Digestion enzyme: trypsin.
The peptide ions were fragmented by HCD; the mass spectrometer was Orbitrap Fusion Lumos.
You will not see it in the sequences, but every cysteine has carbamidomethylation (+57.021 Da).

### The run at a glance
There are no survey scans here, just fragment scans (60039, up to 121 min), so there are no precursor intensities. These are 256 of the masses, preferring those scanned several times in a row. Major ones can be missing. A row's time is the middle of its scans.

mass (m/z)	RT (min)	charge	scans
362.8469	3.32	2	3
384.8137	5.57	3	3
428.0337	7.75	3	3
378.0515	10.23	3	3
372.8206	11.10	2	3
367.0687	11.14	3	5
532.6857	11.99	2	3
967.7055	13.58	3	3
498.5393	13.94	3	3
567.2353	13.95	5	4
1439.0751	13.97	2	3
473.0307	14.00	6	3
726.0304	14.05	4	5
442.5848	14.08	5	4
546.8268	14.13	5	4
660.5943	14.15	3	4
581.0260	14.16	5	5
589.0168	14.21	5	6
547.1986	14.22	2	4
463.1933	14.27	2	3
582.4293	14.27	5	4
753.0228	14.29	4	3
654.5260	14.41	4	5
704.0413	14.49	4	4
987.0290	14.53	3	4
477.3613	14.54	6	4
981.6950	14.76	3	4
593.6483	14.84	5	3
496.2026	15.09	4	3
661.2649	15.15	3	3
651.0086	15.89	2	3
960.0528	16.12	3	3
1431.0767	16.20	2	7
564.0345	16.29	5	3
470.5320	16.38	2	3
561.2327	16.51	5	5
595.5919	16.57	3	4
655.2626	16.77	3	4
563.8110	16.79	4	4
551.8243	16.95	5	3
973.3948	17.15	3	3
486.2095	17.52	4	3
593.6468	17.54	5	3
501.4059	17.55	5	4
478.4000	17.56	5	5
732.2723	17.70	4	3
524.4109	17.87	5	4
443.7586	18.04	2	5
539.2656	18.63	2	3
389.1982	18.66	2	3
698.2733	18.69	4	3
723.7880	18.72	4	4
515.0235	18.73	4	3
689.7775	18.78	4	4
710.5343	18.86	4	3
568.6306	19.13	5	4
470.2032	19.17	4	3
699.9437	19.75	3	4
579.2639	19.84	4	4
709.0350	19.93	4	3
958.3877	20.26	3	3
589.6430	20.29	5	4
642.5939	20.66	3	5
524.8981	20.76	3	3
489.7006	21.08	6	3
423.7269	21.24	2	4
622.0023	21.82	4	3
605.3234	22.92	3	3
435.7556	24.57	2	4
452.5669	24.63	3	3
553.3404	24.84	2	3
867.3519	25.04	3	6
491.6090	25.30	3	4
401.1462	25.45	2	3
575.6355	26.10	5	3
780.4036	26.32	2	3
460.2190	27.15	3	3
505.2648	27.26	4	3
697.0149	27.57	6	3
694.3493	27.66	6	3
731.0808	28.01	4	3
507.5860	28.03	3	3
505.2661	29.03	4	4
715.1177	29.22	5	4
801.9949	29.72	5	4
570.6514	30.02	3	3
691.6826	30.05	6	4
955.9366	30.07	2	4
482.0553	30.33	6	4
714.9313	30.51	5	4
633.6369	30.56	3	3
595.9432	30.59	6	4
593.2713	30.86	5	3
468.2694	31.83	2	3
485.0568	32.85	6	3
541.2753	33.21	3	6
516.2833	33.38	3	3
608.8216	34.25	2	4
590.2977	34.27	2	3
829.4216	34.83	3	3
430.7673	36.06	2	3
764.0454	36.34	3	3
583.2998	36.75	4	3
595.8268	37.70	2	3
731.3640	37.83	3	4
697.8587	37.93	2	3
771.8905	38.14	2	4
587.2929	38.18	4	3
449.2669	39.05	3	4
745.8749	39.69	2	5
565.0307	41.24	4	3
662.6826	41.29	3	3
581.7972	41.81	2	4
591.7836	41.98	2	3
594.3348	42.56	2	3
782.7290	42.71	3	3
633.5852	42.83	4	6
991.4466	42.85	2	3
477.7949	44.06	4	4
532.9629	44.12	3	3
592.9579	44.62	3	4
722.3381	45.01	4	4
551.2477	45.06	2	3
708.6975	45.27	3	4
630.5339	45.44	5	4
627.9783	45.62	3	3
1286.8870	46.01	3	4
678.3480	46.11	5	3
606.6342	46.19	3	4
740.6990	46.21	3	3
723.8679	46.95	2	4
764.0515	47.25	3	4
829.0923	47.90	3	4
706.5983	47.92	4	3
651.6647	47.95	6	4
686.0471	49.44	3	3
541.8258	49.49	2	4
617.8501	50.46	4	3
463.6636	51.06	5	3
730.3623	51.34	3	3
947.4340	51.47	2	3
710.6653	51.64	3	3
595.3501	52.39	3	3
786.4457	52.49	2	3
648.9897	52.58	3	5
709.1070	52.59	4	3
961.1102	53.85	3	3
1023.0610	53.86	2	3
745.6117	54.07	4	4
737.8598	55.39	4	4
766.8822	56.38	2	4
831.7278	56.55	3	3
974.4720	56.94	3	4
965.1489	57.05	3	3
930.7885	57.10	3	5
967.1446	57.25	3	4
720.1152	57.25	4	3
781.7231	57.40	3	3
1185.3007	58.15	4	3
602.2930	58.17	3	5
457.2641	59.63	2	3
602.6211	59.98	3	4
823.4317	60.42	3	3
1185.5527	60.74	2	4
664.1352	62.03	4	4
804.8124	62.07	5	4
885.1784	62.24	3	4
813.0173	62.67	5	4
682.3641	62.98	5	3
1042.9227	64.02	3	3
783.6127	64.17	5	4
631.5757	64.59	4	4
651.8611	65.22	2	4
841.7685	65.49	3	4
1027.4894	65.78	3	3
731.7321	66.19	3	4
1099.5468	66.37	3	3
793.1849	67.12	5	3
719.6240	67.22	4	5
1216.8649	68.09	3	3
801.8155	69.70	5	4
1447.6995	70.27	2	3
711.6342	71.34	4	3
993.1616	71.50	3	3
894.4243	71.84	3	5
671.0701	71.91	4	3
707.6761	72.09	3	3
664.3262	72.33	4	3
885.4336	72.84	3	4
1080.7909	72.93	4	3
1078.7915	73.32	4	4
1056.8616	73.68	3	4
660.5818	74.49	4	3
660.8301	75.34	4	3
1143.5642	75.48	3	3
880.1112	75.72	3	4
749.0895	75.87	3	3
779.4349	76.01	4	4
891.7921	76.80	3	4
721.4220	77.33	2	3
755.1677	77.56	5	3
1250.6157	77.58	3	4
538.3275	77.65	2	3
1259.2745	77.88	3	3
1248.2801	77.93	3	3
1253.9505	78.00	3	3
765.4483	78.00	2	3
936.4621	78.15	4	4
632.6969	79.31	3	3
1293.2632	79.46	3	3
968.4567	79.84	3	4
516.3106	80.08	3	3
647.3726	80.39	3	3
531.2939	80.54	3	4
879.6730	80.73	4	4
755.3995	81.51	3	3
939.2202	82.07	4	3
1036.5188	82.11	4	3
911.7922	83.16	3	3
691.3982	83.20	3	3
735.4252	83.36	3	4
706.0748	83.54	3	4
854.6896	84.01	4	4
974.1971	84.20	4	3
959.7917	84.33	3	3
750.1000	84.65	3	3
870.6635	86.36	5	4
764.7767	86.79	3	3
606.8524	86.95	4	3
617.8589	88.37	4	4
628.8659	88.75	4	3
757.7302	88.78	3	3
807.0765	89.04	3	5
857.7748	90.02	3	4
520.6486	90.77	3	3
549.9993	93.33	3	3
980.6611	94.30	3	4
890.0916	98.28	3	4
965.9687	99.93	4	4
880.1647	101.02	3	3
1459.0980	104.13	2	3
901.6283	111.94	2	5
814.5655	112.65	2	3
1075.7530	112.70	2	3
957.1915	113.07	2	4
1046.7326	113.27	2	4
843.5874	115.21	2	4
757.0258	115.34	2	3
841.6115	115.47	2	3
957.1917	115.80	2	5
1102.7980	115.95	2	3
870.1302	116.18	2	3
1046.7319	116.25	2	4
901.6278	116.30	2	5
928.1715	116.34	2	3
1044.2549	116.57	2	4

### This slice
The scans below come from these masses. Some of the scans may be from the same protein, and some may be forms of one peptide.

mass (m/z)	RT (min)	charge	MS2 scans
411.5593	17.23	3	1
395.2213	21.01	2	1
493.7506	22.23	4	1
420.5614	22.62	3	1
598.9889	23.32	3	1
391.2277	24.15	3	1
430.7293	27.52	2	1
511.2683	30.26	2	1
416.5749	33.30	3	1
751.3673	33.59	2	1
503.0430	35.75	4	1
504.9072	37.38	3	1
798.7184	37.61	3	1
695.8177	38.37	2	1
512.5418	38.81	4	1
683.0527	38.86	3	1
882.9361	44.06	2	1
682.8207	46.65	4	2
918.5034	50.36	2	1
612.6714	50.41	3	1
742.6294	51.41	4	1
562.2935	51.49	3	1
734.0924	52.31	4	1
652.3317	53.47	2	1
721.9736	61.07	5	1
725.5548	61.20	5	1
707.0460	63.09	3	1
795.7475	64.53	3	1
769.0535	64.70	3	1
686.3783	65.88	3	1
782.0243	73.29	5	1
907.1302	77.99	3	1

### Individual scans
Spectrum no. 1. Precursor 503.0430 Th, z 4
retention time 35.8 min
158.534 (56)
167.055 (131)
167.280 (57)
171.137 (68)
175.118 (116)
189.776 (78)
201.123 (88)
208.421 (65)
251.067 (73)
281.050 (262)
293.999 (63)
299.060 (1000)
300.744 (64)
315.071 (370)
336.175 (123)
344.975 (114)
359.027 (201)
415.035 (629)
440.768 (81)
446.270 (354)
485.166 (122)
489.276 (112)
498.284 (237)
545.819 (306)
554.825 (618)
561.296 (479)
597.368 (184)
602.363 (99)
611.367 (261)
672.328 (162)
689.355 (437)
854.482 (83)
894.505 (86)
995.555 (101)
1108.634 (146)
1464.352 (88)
Assignments: b11^2 at 554.825, y5 at 561.296, y6 at 689.355, y4 at 446.270, b11-18^2 at 545.819, b12^2 at 611.367, b10^2 at 498.284, y6-17 at 672.328, b11 at 1108.634, y6-18^2 at 336.175, y1 at 175.118, b10-18^2 at 489.276, b10 at 995.555, b12-18^2 at 602.363, a2 at 201.123, b9 at 894.505
Candidate: LDKGRGPVATILVQDGTLR
Assignment confidence: highly likely, 90%

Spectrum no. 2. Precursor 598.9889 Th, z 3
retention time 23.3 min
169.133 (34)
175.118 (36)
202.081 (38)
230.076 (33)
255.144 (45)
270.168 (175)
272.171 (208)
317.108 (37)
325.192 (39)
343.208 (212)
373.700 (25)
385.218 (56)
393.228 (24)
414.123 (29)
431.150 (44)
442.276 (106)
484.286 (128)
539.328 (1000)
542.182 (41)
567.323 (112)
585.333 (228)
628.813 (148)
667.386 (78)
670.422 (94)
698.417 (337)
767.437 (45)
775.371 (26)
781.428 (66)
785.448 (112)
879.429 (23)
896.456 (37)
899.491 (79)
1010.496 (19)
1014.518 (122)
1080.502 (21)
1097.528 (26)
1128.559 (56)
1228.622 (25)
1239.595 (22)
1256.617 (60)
Assignments: y5 at 539.328, b6 at 698.417, b5 at 585.333, y3 at 343.208, y2 at 272.171, y5^2 at 270.168, b11^2 at 628.813, b4 at 484.286, b9 at 1014.518, b5-18 at 567.323, b7 at 785.448, y4 at 442.276, a6 at 670.422, b8 at 899.491, y6 at 667.386, y7 at 781.428, b11 at 1256.617, b3 at 385.218, b10 at 1128.559, b7-18 at 767.437, y2-17 at 255.144, int SNDN at 431.150, int SN at 202.081, int SND at 317.108, y8 at 896.456, y1 at 175.118, int ND at 230.076, y10 at 1097.528, a11 at 1228.622, b7^2 at 393.228, y8-17 at 879.429, b11-17 at 1239.595, y10-17 at 1080.502, y9 at 1010.496
Candidate: RVEVTISNDNQPVAPR
Assignment confidence: almost certain, 99%

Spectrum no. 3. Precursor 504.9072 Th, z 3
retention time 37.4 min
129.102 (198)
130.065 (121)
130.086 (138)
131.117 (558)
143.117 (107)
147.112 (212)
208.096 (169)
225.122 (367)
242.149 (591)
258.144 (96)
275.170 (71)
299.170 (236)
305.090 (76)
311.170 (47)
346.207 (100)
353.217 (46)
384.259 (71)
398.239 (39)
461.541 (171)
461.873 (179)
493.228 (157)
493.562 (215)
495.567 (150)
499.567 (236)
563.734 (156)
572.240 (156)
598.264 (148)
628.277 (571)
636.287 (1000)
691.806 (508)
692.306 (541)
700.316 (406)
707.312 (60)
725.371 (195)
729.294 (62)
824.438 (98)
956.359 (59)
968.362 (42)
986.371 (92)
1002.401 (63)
Assignments: y10^2 at 636.287, b2 at 242.149, y11-17^2 M+1 at 692.306, y11-17^2 at 691.806, y11^2 at 700.316, b2-17 at 225.122, y1 at 147.112, y1-18 at 129.102, y1-17 at 130.086, y2-18 at 258.144
Candidate: LQDGYENNFREK
Assignment confidence: more likely than not, 80%

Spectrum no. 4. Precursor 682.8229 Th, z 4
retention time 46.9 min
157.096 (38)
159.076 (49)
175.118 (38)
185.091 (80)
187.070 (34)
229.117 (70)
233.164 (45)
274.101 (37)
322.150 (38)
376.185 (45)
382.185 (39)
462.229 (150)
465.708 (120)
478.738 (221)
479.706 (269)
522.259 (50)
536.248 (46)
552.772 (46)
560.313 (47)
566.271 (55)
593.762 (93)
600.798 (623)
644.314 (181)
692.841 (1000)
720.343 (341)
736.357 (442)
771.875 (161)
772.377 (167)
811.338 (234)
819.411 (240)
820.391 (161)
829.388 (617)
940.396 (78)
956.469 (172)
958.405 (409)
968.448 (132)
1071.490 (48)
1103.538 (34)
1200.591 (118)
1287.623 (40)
Assignments: none
Candidate: no peptide assigned

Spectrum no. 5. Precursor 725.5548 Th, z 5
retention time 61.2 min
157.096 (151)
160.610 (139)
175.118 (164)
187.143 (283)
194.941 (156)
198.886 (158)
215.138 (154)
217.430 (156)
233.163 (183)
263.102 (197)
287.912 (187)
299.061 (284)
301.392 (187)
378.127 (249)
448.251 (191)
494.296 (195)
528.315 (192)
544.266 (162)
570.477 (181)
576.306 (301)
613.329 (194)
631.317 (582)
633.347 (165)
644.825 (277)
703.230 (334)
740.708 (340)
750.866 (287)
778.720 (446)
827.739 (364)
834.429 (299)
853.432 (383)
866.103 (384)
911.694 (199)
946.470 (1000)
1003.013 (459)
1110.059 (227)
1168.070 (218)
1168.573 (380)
Assignments: y15^2 at 946.470, y15^3 at 631.317, y16^2 at 1003.013, y19^3 at 778.720, y14^2 at 853.432, y20^3 at 827.739, int PSNCDE at 703.230, a2 at 187.143, int FDD at 378.127, y18^2 at 1110.059, y4 at 494.296, b2 at 215.138
Candidate: LTPSNCDELLFDDVIWVDQAKRDHFDFVTK
Assignment confidence: highly likely, 90%

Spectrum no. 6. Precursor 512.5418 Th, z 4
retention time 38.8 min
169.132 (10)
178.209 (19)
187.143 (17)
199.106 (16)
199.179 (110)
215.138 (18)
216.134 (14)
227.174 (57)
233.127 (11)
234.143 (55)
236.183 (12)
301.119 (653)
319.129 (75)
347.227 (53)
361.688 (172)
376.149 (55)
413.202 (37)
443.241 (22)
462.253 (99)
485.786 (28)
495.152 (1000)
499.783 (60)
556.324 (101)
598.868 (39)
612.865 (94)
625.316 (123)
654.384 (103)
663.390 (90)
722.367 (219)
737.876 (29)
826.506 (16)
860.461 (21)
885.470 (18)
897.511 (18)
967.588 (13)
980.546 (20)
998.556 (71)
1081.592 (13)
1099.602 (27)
Assignments: y6 at 722.367, y6^2 at 361.688, y5 at 625.316, a2 at 199.179, b12-18^2 at 654.384, b10^2 at 556.324, y4 at 462.253, b11^2 at 612.865, b12^2 at 663.390, b2 at 227.174, y2 at 234.143, int PYD at 376.149, y3 at 347.227, y15^2 at 860.461, y2-18 at 216.134
Candidate: ILTGDKVRVELTPYDLSK
Assignment confidence: almost certain, 99%

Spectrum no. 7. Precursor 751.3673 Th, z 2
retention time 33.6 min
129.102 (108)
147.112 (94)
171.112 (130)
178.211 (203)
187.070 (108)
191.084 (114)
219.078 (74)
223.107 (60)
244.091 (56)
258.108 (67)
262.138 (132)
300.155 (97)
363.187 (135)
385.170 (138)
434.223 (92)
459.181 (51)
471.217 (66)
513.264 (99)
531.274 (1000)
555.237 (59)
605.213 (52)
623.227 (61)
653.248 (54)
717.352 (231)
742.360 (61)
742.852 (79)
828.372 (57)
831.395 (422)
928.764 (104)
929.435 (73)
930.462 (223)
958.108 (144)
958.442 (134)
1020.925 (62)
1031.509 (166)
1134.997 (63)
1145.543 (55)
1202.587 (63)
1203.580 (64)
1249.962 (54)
Assignments: y5 at 531.274, y7 at 831.395, y6 at 717.352, y8 at 930.462, y9 at 1031.509, int PATD at 385.170, y3 at 363.187, y2 at 262.138, b2 at 171.112, y1-18 at 129.102, int GE at 187.070, y5-18 at 513.264, b3 at 300.155, y1 at 147.112, y4 at 434.223, p-17^2 at 742.852, b5 at 471.217, p-18^2 at 742.360, b6-17 at 555.237, int GEG at 244.091, y10 at 1145.543
Candidate: LGEGNTVNWPATDK
Assignment confidence: almost certain, 99%

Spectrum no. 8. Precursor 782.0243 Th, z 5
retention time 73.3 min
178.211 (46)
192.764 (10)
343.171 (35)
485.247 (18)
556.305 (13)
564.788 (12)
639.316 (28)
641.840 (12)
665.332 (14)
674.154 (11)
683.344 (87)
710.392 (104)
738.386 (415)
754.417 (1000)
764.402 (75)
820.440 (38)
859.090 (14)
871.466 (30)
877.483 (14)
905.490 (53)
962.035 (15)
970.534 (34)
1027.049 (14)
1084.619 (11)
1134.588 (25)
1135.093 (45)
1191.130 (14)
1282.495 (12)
Assignments: b15-18^2 at 754.417, y17^2 at 905.490, y21^2 M+1 at 1135.093, y15^2 at 820.440, b9 at 970.534, b8 at 871.466, y21^2 at 1134.588, y18^2 at 962.035, y22^2 at 1191.130
Candidate: KAMLQDIAVLTGGQVISEEIGLSLETATLEHLGNAKR
Assignment confidence: about even, 60%

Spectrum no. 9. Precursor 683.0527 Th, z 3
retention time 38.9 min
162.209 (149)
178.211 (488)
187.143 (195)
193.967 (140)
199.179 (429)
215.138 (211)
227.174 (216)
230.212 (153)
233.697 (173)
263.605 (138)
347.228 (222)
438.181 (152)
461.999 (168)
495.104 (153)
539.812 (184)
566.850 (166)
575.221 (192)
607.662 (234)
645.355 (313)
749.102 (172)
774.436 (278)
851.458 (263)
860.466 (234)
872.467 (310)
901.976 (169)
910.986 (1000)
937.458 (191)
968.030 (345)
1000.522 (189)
Same neutral mass as scan 6, at another charge and at about the same time. Recurring here: that scan's b2, y3 and y15^2.
Assignments: y16^2 at 910.986, a2 at 199.179, y17^3 at 645.355, y13^2 at 774.436, y15-18^2 at 851.458, y16^3 at 607.662, y15^2 at 860.466, y3 at 347.228, b2 at 227.174, y16-18^2 at 901.976
Candidate: ILTGDKVRVELTPYDLSK
Assignment confidence: about even, 60%

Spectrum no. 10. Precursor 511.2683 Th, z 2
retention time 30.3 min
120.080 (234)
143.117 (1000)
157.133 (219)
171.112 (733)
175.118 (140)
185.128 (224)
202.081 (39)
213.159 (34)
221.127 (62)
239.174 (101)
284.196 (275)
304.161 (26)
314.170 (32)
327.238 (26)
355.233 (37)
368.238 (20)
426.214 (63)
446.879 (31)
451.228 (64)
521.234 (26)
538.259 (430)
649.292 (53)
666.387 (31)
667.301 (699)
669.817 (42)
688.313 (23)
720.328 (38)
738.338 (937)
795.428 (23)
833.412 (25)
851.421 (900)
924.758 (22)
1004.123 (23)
Assignments: a2 at 143.117, y6 at 738.338, y7 at 851.421, b2 at 171.112, y5 at 667.301, y4 at 538.259, b3 at 284.196, immonium F at 120.080, int LA at 185.128, int LA-28 at 157.133, y1 at 175.118, y3 at 451.228, y7^2 at 426.214, y5-18 at 649.292, y6-18 at 720.328, b4 at 355.233, int VL at 213.159, int LAE at 314.170, y2 at 304.161, a4 at 327.238, y4-17 at 521.234, y7-18 at 833.412
Candidate: AVLAESFER
Assignment confidence: almost certain, 99%

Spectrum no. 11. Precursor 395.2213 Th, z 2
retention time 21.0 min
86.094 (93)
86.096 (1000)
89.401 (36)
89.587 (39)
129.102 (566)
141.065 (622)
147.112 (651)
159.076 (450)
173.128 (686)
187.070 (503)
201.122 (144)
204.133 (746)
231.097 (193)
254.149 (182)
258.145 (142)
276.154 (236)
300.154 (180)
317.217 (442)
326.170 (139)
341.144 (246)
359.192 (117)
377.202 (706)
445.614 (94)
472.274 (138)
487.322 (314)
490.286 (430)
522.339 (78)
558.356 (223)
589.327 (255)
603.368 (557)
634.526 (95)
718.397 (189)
Assignments: immonium L/I at 86.096, y3 at 377.202, y1 at 147.112, y1-18 at 129.102, y5 at 603.368, b2 at 187.070, a2 at 159.076, y4 at 490.286, y2 at 276.154, int TE at 231.097, y6 at 718.397, b3 at 300.154, y2-18 at 258.145, y4-18 at 472.274, y3-18 at 359.192
Candidate: ADLLTEK
Assignment confidence: almost certain, 99%

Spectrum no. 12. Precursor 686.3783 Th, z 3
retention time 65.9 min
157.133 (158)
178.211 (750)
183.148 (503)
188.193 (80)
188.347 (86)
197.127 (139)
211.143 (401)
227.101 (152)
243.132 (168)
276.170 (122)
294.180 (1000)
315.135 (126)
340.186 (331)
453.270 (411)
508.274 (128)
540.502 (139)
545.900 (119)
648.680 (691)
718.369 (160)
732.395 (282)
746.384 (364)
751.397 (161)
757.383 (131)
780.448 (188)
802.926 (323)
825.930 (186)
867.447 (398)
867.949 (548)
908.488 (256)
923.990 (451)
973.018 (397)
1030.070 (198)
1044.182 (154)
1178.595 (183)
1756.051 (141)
Assignments: y2 at 294.180, y17^3 at 648.680, y15^2 M+1 at 867.949, a2 at 183.148, y16^2 at 923.990, b4 at 453.270, b2 at 211.143, y15^2 at 867.447, y13^2 at 746.384, int PLE at 340.186, y14^2 at 802.926, b7 at 780.448, y10 at 1178.595, int LE at 243.132, y6 at 751.397, y4 at 508.274, y2-18 at 276.170
Candidate: IPLELVDVADQLKDVDFK
Assignment confidence: almost certain, 99%

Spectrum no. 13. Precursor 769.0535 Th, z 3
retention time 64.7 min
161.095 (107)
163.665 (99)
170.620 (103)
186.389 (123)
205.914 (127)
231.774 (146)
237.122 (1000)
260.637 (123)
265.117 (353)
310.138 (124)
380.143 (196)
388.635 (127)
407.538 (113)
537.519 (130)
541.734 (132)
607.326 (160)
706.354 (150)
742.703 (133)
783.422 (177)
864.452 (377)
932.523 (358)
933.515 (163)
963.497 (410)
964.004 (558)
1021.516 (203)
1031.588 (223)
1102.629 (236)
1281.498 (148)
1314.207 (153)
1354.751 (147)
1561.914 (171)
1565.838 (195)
Assignments: a2 at 237.122, y17^2 M+1 at 964.004, y17^2 at 963.497, y15^2 at 864.452, y8 at 932.523, b2 at 265.117, y10 at 1102.629, y9 at 1031.588, b3 at 380.143, y6 at 706.354
Candidate: TYDPTYGYELAVIIQDGMKK
Assignment confidence: highly likely, 90%

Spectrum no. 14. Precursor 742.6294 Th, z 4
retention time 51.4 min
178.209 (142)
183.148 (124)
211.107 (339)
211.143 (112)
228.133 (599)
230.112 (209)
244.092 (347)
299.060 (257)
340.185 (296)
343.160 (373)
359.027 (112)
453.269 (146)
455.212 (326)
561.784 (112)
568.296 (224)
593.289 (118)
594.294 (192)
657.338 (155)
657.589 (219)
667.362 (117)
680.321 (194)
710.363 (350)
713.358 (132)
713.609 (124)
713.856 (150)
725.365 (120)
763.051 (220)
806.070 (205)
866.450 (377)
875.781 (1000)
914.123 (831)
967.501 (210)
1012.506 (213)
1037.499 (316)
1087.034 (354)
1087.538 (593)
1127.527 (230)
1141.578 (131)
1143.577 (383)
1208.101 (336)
Assignments: y23^3 at 875.781, y24^3 at 914.123, b2 at 228.133, y19^2 M+1 at 1087.538, y20^2 at 1143.577, y7 at 866.450, b3 at 343.160, y19^2 at 1087.034, y5 at 710.363, int QD at 244.092, b2-17 at 211.107, y21^2 at 1208.101, int DPLE at 455.212, y18^2 at 1037.499, int PLE at 340.185, y9 at 1127.527, y8 at 967.501, int PLEI at 453.269, int PL-28 at 183.148, int PL at 211.143
Candidate: VQDPLEIVGLRDTTTTTCTGVEMFRK
Assignment confidence: highly likely, 90%

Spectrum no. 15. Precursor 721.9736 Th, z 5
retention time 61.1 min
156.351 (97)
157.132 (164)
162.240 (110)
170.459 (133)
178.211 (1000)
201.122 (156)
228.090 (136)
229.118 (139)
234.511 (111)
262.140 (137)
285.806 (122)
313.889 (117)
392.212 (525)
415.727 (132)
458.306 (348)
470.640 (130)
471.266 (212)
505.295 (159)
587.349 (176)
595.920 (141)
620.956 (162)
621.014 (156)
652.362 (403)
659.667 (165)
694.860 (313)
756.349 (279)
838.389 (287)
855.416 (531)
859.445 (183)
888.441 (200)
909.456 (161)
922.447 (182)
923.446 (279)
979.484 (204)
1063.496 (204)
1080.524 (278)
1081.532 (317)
Assignments: y4 at 458.306, y13^2 at 694.860, b19-18^2 at 979.484, b17^2 at 888.441, y16^2 at 859.445, y5 at 587.349, a2 at 157.132
Candidate: AIATEEKLADAHPAEDLLSLEGMDKDLAAELAVR
Assignment confidence: about even, 60%
Probably mixed in: LGEDNINVVEGNEQFISASK, charge 3, m/z 721.69; its peaks: y4 at 392.212, y5 at 505.295, y6 at 652.362, b7 at 756.349, b8 at 855.416, y10 at 1080.524

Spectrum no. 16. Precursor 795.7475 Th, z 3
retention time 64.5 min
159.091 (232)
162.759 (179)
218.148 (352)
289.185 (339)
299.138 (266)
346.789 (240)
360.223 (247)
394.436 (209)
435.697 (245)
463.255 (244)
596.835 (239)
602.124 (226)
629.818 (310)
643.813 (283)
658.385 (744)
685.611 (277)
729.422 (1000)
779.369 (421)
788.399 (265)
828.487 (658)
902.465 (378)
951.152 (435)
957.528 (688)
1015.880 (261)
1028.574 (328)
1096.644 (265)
Assignments: y8 at 729.422, y7 at 658.385, y10 at 957.528, y9 at 828.487, b15^2 at 779.369, y2 at 218.148, y3 at 289.185, y11 at 1028.574, b12^2 at 643.813, y16^2 at 788.399, y4 at 360.223
Candidate: VGEGIEKPVDDFAAEVAAQVAAAK
Assignment confidence: highly likely, 90%

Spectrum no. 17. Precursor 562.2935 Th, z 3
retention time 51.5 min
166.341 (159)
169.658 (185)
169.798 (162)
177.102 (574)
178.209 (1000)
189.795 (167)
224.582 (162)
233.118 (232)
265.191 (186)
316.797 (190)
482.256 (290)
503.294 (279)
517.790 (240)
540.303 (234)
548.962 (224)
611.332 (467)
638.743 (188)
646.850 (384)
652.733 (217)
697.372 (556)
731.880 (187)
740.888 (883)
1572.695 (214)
Assignments: y13^2 at 740.888, a2 at 177.102, y12^2 at 697.372, y10^2 at 611.332, y11^2 at 646.850, y8^2 at 503.294, y13-18^2 at 731.880
Candidate: GFSTATDLADYLVRR
Assignment confidence: highly likely, 90%

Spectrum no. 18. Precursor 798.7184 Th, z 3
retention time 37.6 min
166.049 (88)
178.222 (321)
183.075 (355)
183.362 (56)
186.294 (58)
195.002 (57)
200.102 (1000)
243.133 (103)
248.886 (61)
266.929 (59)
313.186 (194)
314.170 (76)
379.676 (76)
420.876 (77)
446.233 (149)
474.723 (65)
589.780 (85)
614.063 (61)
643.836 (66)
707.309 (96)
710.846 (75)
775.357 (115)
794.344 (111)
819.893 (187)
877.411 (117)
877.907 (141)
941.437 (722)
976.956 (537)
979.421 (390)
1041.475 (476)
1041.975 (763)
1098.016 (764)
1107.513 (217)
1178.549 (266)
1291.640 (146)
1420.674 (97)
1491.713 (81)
Assignments: b2 at 200.102, y21^2 at 1098.016, y20^2 M+1 at 1041.975, y18^2 at 941.437, y19^2 at 976.956, y20^2 at 1041.475, y9 at 979.421, b2-17 at 183.075, y11 at 1178.549, y10 at 1107.513, b3 at 313.186, y15^2 at 819.893, y4 at 446.233, y12 at 1291.640, y16^2 M+1 at 877.907, y16^2 at 877.411, y7 at 794.344, int IE at 243.133, y13 at 1420.674, y6 at 707.309, y11^2 at 589.780, y14 at 1491.713, int IEA at 314.170, y13^2 at 710.846
Candidate: AQIEAGADFAEIAKANSTCPSSR
Assignment confidence: almost certain, 99%

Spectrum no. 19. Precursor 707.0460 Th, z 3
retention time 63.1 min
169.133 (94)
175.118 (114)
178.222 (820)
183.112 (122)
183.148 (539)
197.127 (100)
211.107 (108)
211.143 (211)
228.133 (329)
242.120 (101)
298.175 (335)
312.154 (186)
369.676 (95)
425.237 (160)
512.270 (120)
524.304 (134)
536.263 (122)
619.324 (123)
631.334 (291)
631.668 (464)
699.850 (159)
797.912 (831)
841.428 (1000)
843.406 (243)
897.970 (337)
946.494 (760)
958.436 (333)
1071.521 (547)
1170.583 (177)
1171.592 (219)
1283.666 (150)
Assignments: y15^2 at 841.428, y14^2 at 797.912, y17^2 at 946.494, y9 at 1071.521, int PL-28 at 183.148, y17^3 M+1 at 631.668, y16^2 at 897.970, int PLS at 298.175, y8 at 958.436, b2 at 228.133, y17^3 at 631.334, y7 at 843.406, y10 M+1 at 1171.592, int PL at 211.143, int PVD at 312.154, y10 at 1170.583, int PVDL at 425.237, y12^2 at 699.850, y11 at 1283.666, int PVDLV at 524.304, y5 at 619.324, y9^2 at 536.263, y1 at 175.118, b2-17 at 211.107, int PV at 197.127, int PV-28 at 169.133
Candidate: INPLSPVDLVIDHSVMVDR
Assignment confidence: almost certain, 99%

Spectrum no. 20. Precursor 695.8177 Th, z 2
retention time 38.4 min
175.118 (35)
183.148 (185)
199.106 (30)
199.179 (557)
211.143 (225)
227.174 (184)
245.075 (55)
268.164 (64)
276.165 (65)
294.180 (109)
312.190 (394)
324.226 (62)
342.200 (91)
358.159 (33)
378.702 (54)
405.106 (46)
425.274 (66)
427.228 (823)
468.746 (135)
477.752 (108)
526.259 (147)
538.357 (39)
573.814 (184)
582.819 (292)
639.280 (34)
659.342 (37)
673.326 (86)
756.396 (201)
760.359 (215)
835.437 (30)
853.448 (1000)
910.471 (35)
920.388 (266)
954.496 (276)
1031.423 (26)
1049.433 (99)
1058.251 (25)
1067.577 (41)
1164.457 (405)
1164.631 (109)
Assignments: a2 at 199.179, y9 at 1164.457, y7 at 920.388, y6 at 760.359, b2 at 227.174, y4 at 526.259, y8 at 1049.433, b3 at 342.200, y5 at 673.326, y2 at 276.165, int N[+0.9840]EC at 405.106, y1 at 175.118, y10^2 at 639.280, int LN[+0.9840]E at 358.159, y8-18 at 1031.423
Candidate: LLN[+0.9840]ECSFSYTR
Assignment confidence: almost certain, 99%

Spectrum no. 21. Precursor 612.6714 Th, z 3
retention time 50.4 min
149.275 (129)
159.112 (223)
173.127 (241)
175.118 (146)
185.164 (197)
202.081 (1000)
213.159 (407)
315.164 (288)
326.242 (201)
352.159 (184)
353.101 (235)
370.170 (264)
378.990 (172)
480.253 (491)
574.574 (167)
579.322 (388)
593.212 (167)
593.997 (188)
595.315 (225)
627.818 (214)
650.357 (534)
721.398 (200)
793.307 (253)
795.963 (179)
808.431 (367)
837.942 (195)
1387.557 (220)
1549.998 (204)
Assignments: int GSG at 202.081, y6 at 650.357, y4 at 480.253, b2 at 213.159, y5 at 579.322, y8 at 808.431, int LGSG at 315.164, b3 at 326.242, y7 at 721.398, a2 at 185.164, y1 at 175.118
Candidate: VIILGSGPAGYSAAVYAAR
Assignment confidence: highly likely, 90%

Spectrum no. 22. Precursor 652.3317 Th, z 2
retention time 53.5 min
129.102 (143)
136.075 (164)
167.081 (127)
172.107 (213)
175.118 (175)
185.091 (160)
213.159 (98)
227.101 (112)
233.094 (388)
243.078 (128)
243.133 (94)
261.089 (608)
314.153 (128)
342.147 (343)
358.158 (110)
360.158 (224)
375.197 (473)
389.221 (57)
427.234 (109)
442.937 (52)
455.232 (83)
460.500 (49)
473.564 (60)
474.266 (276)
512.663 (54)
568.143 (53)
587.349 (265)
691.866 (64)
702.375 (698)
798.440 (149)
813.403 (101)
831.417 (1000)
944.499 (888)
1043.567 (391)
Assignments: y7 at 831.417, y8 at 944.499, y6 at 702.375, b2 at 261.089, y3 at 375.197, y9 at 1043.567, a2 at 233.094, b3-18 at 342.147, y4 at 474.266, y5 at 587.349, b3 at 360.158, y1 at 175.118, b2-18 at 243.078, int LED at 358.158, y7-18 at 813.403, int VL at 213.159, int LE at 243.133, b4-18 at 455.232
Candidate: EMVLEDLVAER
Assignment confidence: almost certain, 99%

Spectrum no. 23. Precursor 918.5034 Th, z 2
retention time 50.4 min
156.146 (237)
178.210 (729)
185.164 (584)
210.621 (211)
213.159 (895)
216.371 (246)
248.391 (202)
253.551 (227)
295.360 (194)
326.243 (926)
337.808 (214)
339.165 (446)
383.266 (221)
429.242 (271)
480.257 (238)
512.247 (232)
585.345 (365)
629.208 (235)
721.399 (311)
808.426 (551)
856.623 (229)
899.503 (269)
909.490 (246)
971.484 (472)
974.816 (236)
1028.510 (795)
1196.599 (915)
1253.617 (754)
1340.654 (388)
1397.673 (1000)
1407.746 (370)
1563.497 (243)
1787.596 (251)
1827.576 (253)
Same neutral mass as scan 21, in a different charge state and at about the same time. The peaks in common include that scan's b2, b3, y4, y7 and y8.
Assignments: y15 at 1397.673, b3 at 326.243, y12 at 1196.599, b2 at 213.159, y10 at 1028.510, y13 at 1253.617, a2 at 185.164, y8 at 808.426, y9 at 971.484, y14 at 1340.654, y7 at 721.399, p-18^2 at 909.490, y4 at 480.257
Candidate: VIILGSGPAGYSAAVYAAR
Assignment confidence: almost certain, 99%

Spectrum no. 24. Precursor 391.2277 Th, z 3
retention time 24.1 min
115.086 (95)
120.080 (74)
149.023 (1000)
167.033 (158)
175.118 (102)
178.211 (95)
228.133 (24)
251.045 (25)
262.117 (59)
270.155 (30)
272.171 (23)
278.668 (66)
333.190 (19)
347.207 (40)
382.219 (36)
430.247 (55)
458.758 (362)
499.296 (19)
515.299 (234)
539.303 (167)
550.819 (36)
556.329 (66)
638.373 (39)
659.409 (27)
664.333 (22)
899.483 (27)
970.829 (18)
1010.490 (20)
Assignments: y8^2 at 458.758, y9^2 at 515.299, y4-17 at 539.303, y1 at 175.118, a2 at 115.086, immonium F at 120.080, y4^2 at 278.668, y4 at 556.329, int GGF at 262.117, y7^2 at 430.247, y5-17 at 638.373, int PQR at 382.219, y10^2 at 550.819, y4-17^2 at 270.155, y8-17 at 899.483, int LGG at 228.133
Candidate: AALGGFVPQRR
Assignment confidence: almost certain, 99%

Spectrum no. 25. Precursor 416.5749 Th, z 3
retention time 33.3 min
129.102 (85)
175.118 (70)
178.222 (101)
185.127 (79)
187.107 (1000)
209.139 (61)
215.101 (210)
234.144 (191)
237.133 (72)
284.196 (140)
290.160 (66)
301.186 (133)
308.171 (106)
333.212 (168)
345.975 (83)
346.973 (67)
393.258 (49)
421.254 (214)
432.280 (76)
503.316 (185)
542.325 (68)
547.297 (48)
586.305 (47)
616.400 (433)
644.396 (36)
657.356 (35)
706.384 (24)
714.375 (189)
Assignments: b4 at 421.254, y7 at 714.375, int VAL at 284.196, y3 at 301.186, b3 at 308.171, y1-18 at 129.102, b2 at 237.133, y5 at 542.325, b3-18 at 290.160, a2 at 209.139, a4 at 393.258, y6 at 657.356, b7 at 706.384
Candidate: HVALLGDLQGPK
Assignment confidence: almost certain, 99%
Probably mixed in: DVLAVVSK, charge 2, m/z 415.75; its peaks: b2 at 215.101, y2 at 234.144, y3 at 333.212, y4 at 432.280, y5 at 503.316, y6 at 616.400

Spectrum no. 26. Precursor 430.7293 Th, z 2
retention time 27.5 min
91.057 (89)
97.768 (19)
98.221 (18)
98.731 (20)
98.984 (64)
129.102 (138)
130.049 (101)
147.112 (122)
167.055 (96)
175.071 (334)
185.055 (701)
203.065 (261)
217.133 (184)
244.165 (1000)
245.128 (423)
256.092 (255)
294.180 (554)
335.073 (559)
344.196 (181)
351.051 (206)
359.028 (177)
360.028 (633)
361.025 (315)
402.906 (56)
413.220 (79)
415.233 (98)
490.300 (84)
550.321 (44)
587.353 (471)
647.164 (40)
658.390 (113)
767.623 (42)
Assignments: y2 at 244.165, b2-18 at 185.055, y5^2 at 294.180, y5 at 587.353, int PF at 245.128, a2 at 175.071, b2 at 203.065, b3-18 at 256.092, int PF-28 at 217.133, int PFV at 344.196, y1-18 at 129.102, y1 at 147.112, y6 at 658.390, int APFV at 415.233, y4 at 490.300
Candidate: DSAPFVPK
Assignment confidence: almost certain, 99%

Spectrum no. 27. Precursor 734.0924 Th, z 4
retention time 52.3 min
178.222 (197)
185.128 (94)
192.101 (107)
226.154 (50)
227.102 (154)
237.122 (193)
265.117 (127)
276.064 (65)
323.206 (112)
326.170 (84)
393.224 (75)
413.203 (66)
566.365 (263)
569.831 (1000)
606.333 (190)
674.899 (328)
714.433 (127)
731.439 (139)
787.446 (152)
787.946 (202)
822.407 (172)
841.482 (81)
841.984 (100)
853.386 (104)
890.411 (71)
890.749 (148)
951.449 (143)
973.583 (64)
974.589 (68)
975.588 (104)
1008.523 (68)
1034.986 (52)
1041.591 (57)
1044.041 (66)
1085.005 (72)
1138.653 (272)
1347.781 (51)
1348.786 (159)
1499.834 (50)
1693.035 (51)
Assignments: a2 at 237.122, y6 at 606.333, y8 at 822.407, y24^3 M+1 at 890.749, y9 at 951.449, b2 at 265.117, y3 at 393.224, y24^3 at 890.411
Candidate: YTLAADMTHEICKAYDVESEGGVAFR
Assignment confidence: about even, 60%

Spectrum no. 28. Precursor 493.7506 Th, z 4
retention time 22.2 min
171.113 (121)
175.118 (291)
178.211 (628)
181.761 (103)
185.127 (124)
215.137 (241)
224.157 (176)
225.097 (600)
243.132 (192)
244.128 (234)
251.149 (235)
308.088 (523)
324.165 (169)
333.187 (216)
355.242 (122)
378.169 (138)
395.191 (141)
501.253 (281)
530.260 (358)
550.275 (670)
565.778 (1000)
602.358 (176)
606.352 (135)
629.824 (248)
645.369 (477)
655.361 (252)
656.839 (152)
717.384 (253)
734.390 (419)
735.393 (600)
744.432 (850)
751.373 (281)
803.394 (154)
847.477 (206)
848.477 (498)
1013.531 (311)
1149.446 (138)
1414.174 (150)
Assignments: y10^2 at 565.778, y14^3 at 550.275, b2 at 225.097, y9^2 at 530.260, y1 at 175.118, y13^2 at 751.373, y13^3 at 501.253, y11^2 at 629.824, y4-17^2 at 243.132, b3 at 324.165
Candidate: SHVFGWKAEEAVENGRR
Assignment confidence: highly likely, 90%

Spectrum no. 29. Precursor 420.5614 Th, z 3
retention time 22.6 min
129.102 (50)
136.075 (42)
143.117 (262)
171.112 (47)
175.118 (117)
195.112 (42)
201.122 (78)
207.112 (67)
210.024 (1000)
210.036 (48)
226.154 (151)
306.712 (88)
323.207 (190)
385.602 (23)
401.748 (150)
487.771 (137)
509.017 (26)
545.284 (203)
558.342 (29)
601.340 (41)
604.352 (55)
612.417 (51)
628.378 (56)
Assignments: a2 at 143.117, y10^2 at 545.284, y7^2 at 401.748, y9^2 at 487.771, y1 at 175.118, b2 at 171.112, y5-17 at 601.340
Candidate: GLDGDALTVSRR
Assignment confidence: highly likely, 90%

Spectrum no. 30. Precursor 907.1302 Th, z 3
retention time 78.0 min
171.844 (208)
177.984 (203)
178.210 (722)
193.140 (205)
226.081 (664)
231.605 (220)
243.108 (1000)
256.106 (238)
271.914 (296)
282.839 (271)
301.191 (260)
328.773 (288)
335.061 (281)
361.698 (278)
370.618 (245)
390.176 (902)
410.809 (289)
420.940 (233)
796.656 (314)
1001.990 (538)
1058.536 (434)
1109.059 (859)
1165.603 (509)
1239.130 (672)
Assignments: b2 at 243.108, b3 at 390.176, y20^2 at 1109.059, y22^2 at 1239.130, b2-17 at 226.081, y18^2 at 1001.990, y21^2 at 1165.603, y19^2 at 1058.536
Candidate: NQFLTLTNGAGILTSIFDRYDTMK
Assignment confidence: about even, 60%

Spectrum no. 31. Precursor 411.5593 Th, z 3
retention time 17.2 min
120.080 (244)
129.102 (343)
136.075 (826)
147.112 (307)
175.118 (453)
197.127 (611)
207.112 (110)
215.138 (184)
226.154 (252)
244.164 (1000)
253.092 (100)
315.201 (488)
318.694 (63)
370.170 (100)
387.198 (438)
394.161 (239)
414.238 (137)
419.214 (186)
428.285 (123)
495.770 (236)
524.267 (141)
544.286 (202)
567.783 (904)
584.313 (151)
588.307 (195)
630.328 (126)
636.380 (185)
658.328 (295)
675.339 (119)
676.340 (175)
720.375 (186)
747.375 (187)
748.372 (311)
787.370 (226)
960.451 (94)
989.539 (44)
Assignments: y2 at 244.164, immonium Y at 136.075, y3 at 315.201, y1-18 at 129.102, y1 at 147.112, b5-18 at 658.328, y2-18 at 226.154, y8^2 at 495.770, b6-18 at 787.370, b4-18 at 544.286, a2 at 215.138, b5 at 676.340, y7^2 at 414.238, y4 at 428.285
Candidate: EIYRNEIAPK
Assignment confidence: almost certain, 99%

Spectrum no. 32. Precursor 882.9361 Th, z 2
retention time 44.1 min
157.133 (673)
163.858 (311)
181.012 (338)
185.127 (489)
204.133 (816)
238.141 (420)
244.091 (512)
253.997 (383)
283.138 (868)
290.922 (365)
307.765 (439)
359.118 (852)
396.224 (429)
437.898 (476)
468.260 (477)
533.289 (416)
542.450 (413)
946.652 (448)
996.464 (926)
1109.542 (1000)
Assignments: y10 at 1109.542, y9 at 996.464, int NED at 359.118, y2 at 204.133, a2 at 157.133, b2 at 185.127, y5 at 533.289
Candidate: AINEDILDQGYTVEGK
Assignment confidence: highly likely, 90%

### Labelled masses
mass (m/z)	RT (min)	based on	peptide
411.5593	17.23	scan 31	EIYRNEIAPK
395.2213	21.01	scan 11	ADLLTEK
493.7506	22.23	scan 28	SHVFGWKAEEAVENGRR
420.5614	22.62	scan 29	GLDGDALTVSRR
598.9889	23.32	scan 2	RVEVTISNDNQPVAPR
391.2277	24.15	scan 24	AALGGFVPQRR
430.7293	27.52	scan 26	DSAPFVPK
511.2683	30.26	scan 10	AVLAESFER
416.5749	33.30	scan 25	HVALLGDLQGPK
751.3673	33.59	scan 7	LGEGNTVNWPATDK
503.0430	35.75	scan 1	LDKGRGPVATILVQDGTLR
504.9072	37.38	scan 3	LQDGYENNFREK (uncertain)
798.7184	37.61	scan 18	AQIEAGADFAEIAKANSTCPSSR
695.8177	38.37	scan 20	LLN[+0.9840]ECSFSYTR
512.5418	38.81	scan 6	ILTGDKVRVELTPYDLSK
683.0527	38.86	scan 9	ILTGDKVRVELTPYDLSK (uncertain)
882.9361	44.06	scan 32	AINEDILDQGYTVEGK
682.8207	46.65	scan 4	unknown
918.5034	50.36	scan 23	VIILGSGPAGYSAAVYAAR
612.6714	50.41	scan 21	VIILGSGPAGYSAAVYAAR
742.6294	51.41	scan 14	VQDPLEIVGLRDTTTTTCTGVEMFRK
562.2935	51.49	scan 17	GFSTATDLADYLVRR
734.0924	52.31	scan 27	YTLAADMTHEICKAYDVESEGGVAFR (uncertain)
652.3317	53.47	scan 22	EMVLEDLVAER
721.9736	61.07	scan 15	AIATEEKLADAHPAEDLLSLEGMDKDLAAELAVR (uncertain)
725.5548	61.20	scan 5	LTPSNCDELLFDDVIWVDQAKRDHFDFVTK
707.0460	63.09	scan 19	INPLSPVDLVIDHSVMVDR
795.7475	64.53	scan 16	VGEGIEKPVDDFAAEVAAQVAAAK
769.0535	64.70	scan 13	TYDPTYGYELAVIIQDGMKK
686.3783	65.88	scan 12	IPLELVDVADQLKDVDFK
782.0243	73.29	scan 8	KAMLQDIAVLTGGQVISEEIGLSLETATLEHLGNAKR (uncertain)
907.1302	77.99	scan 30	NQFLTLTNGAGILTSIFDRYDTMK (uncertain)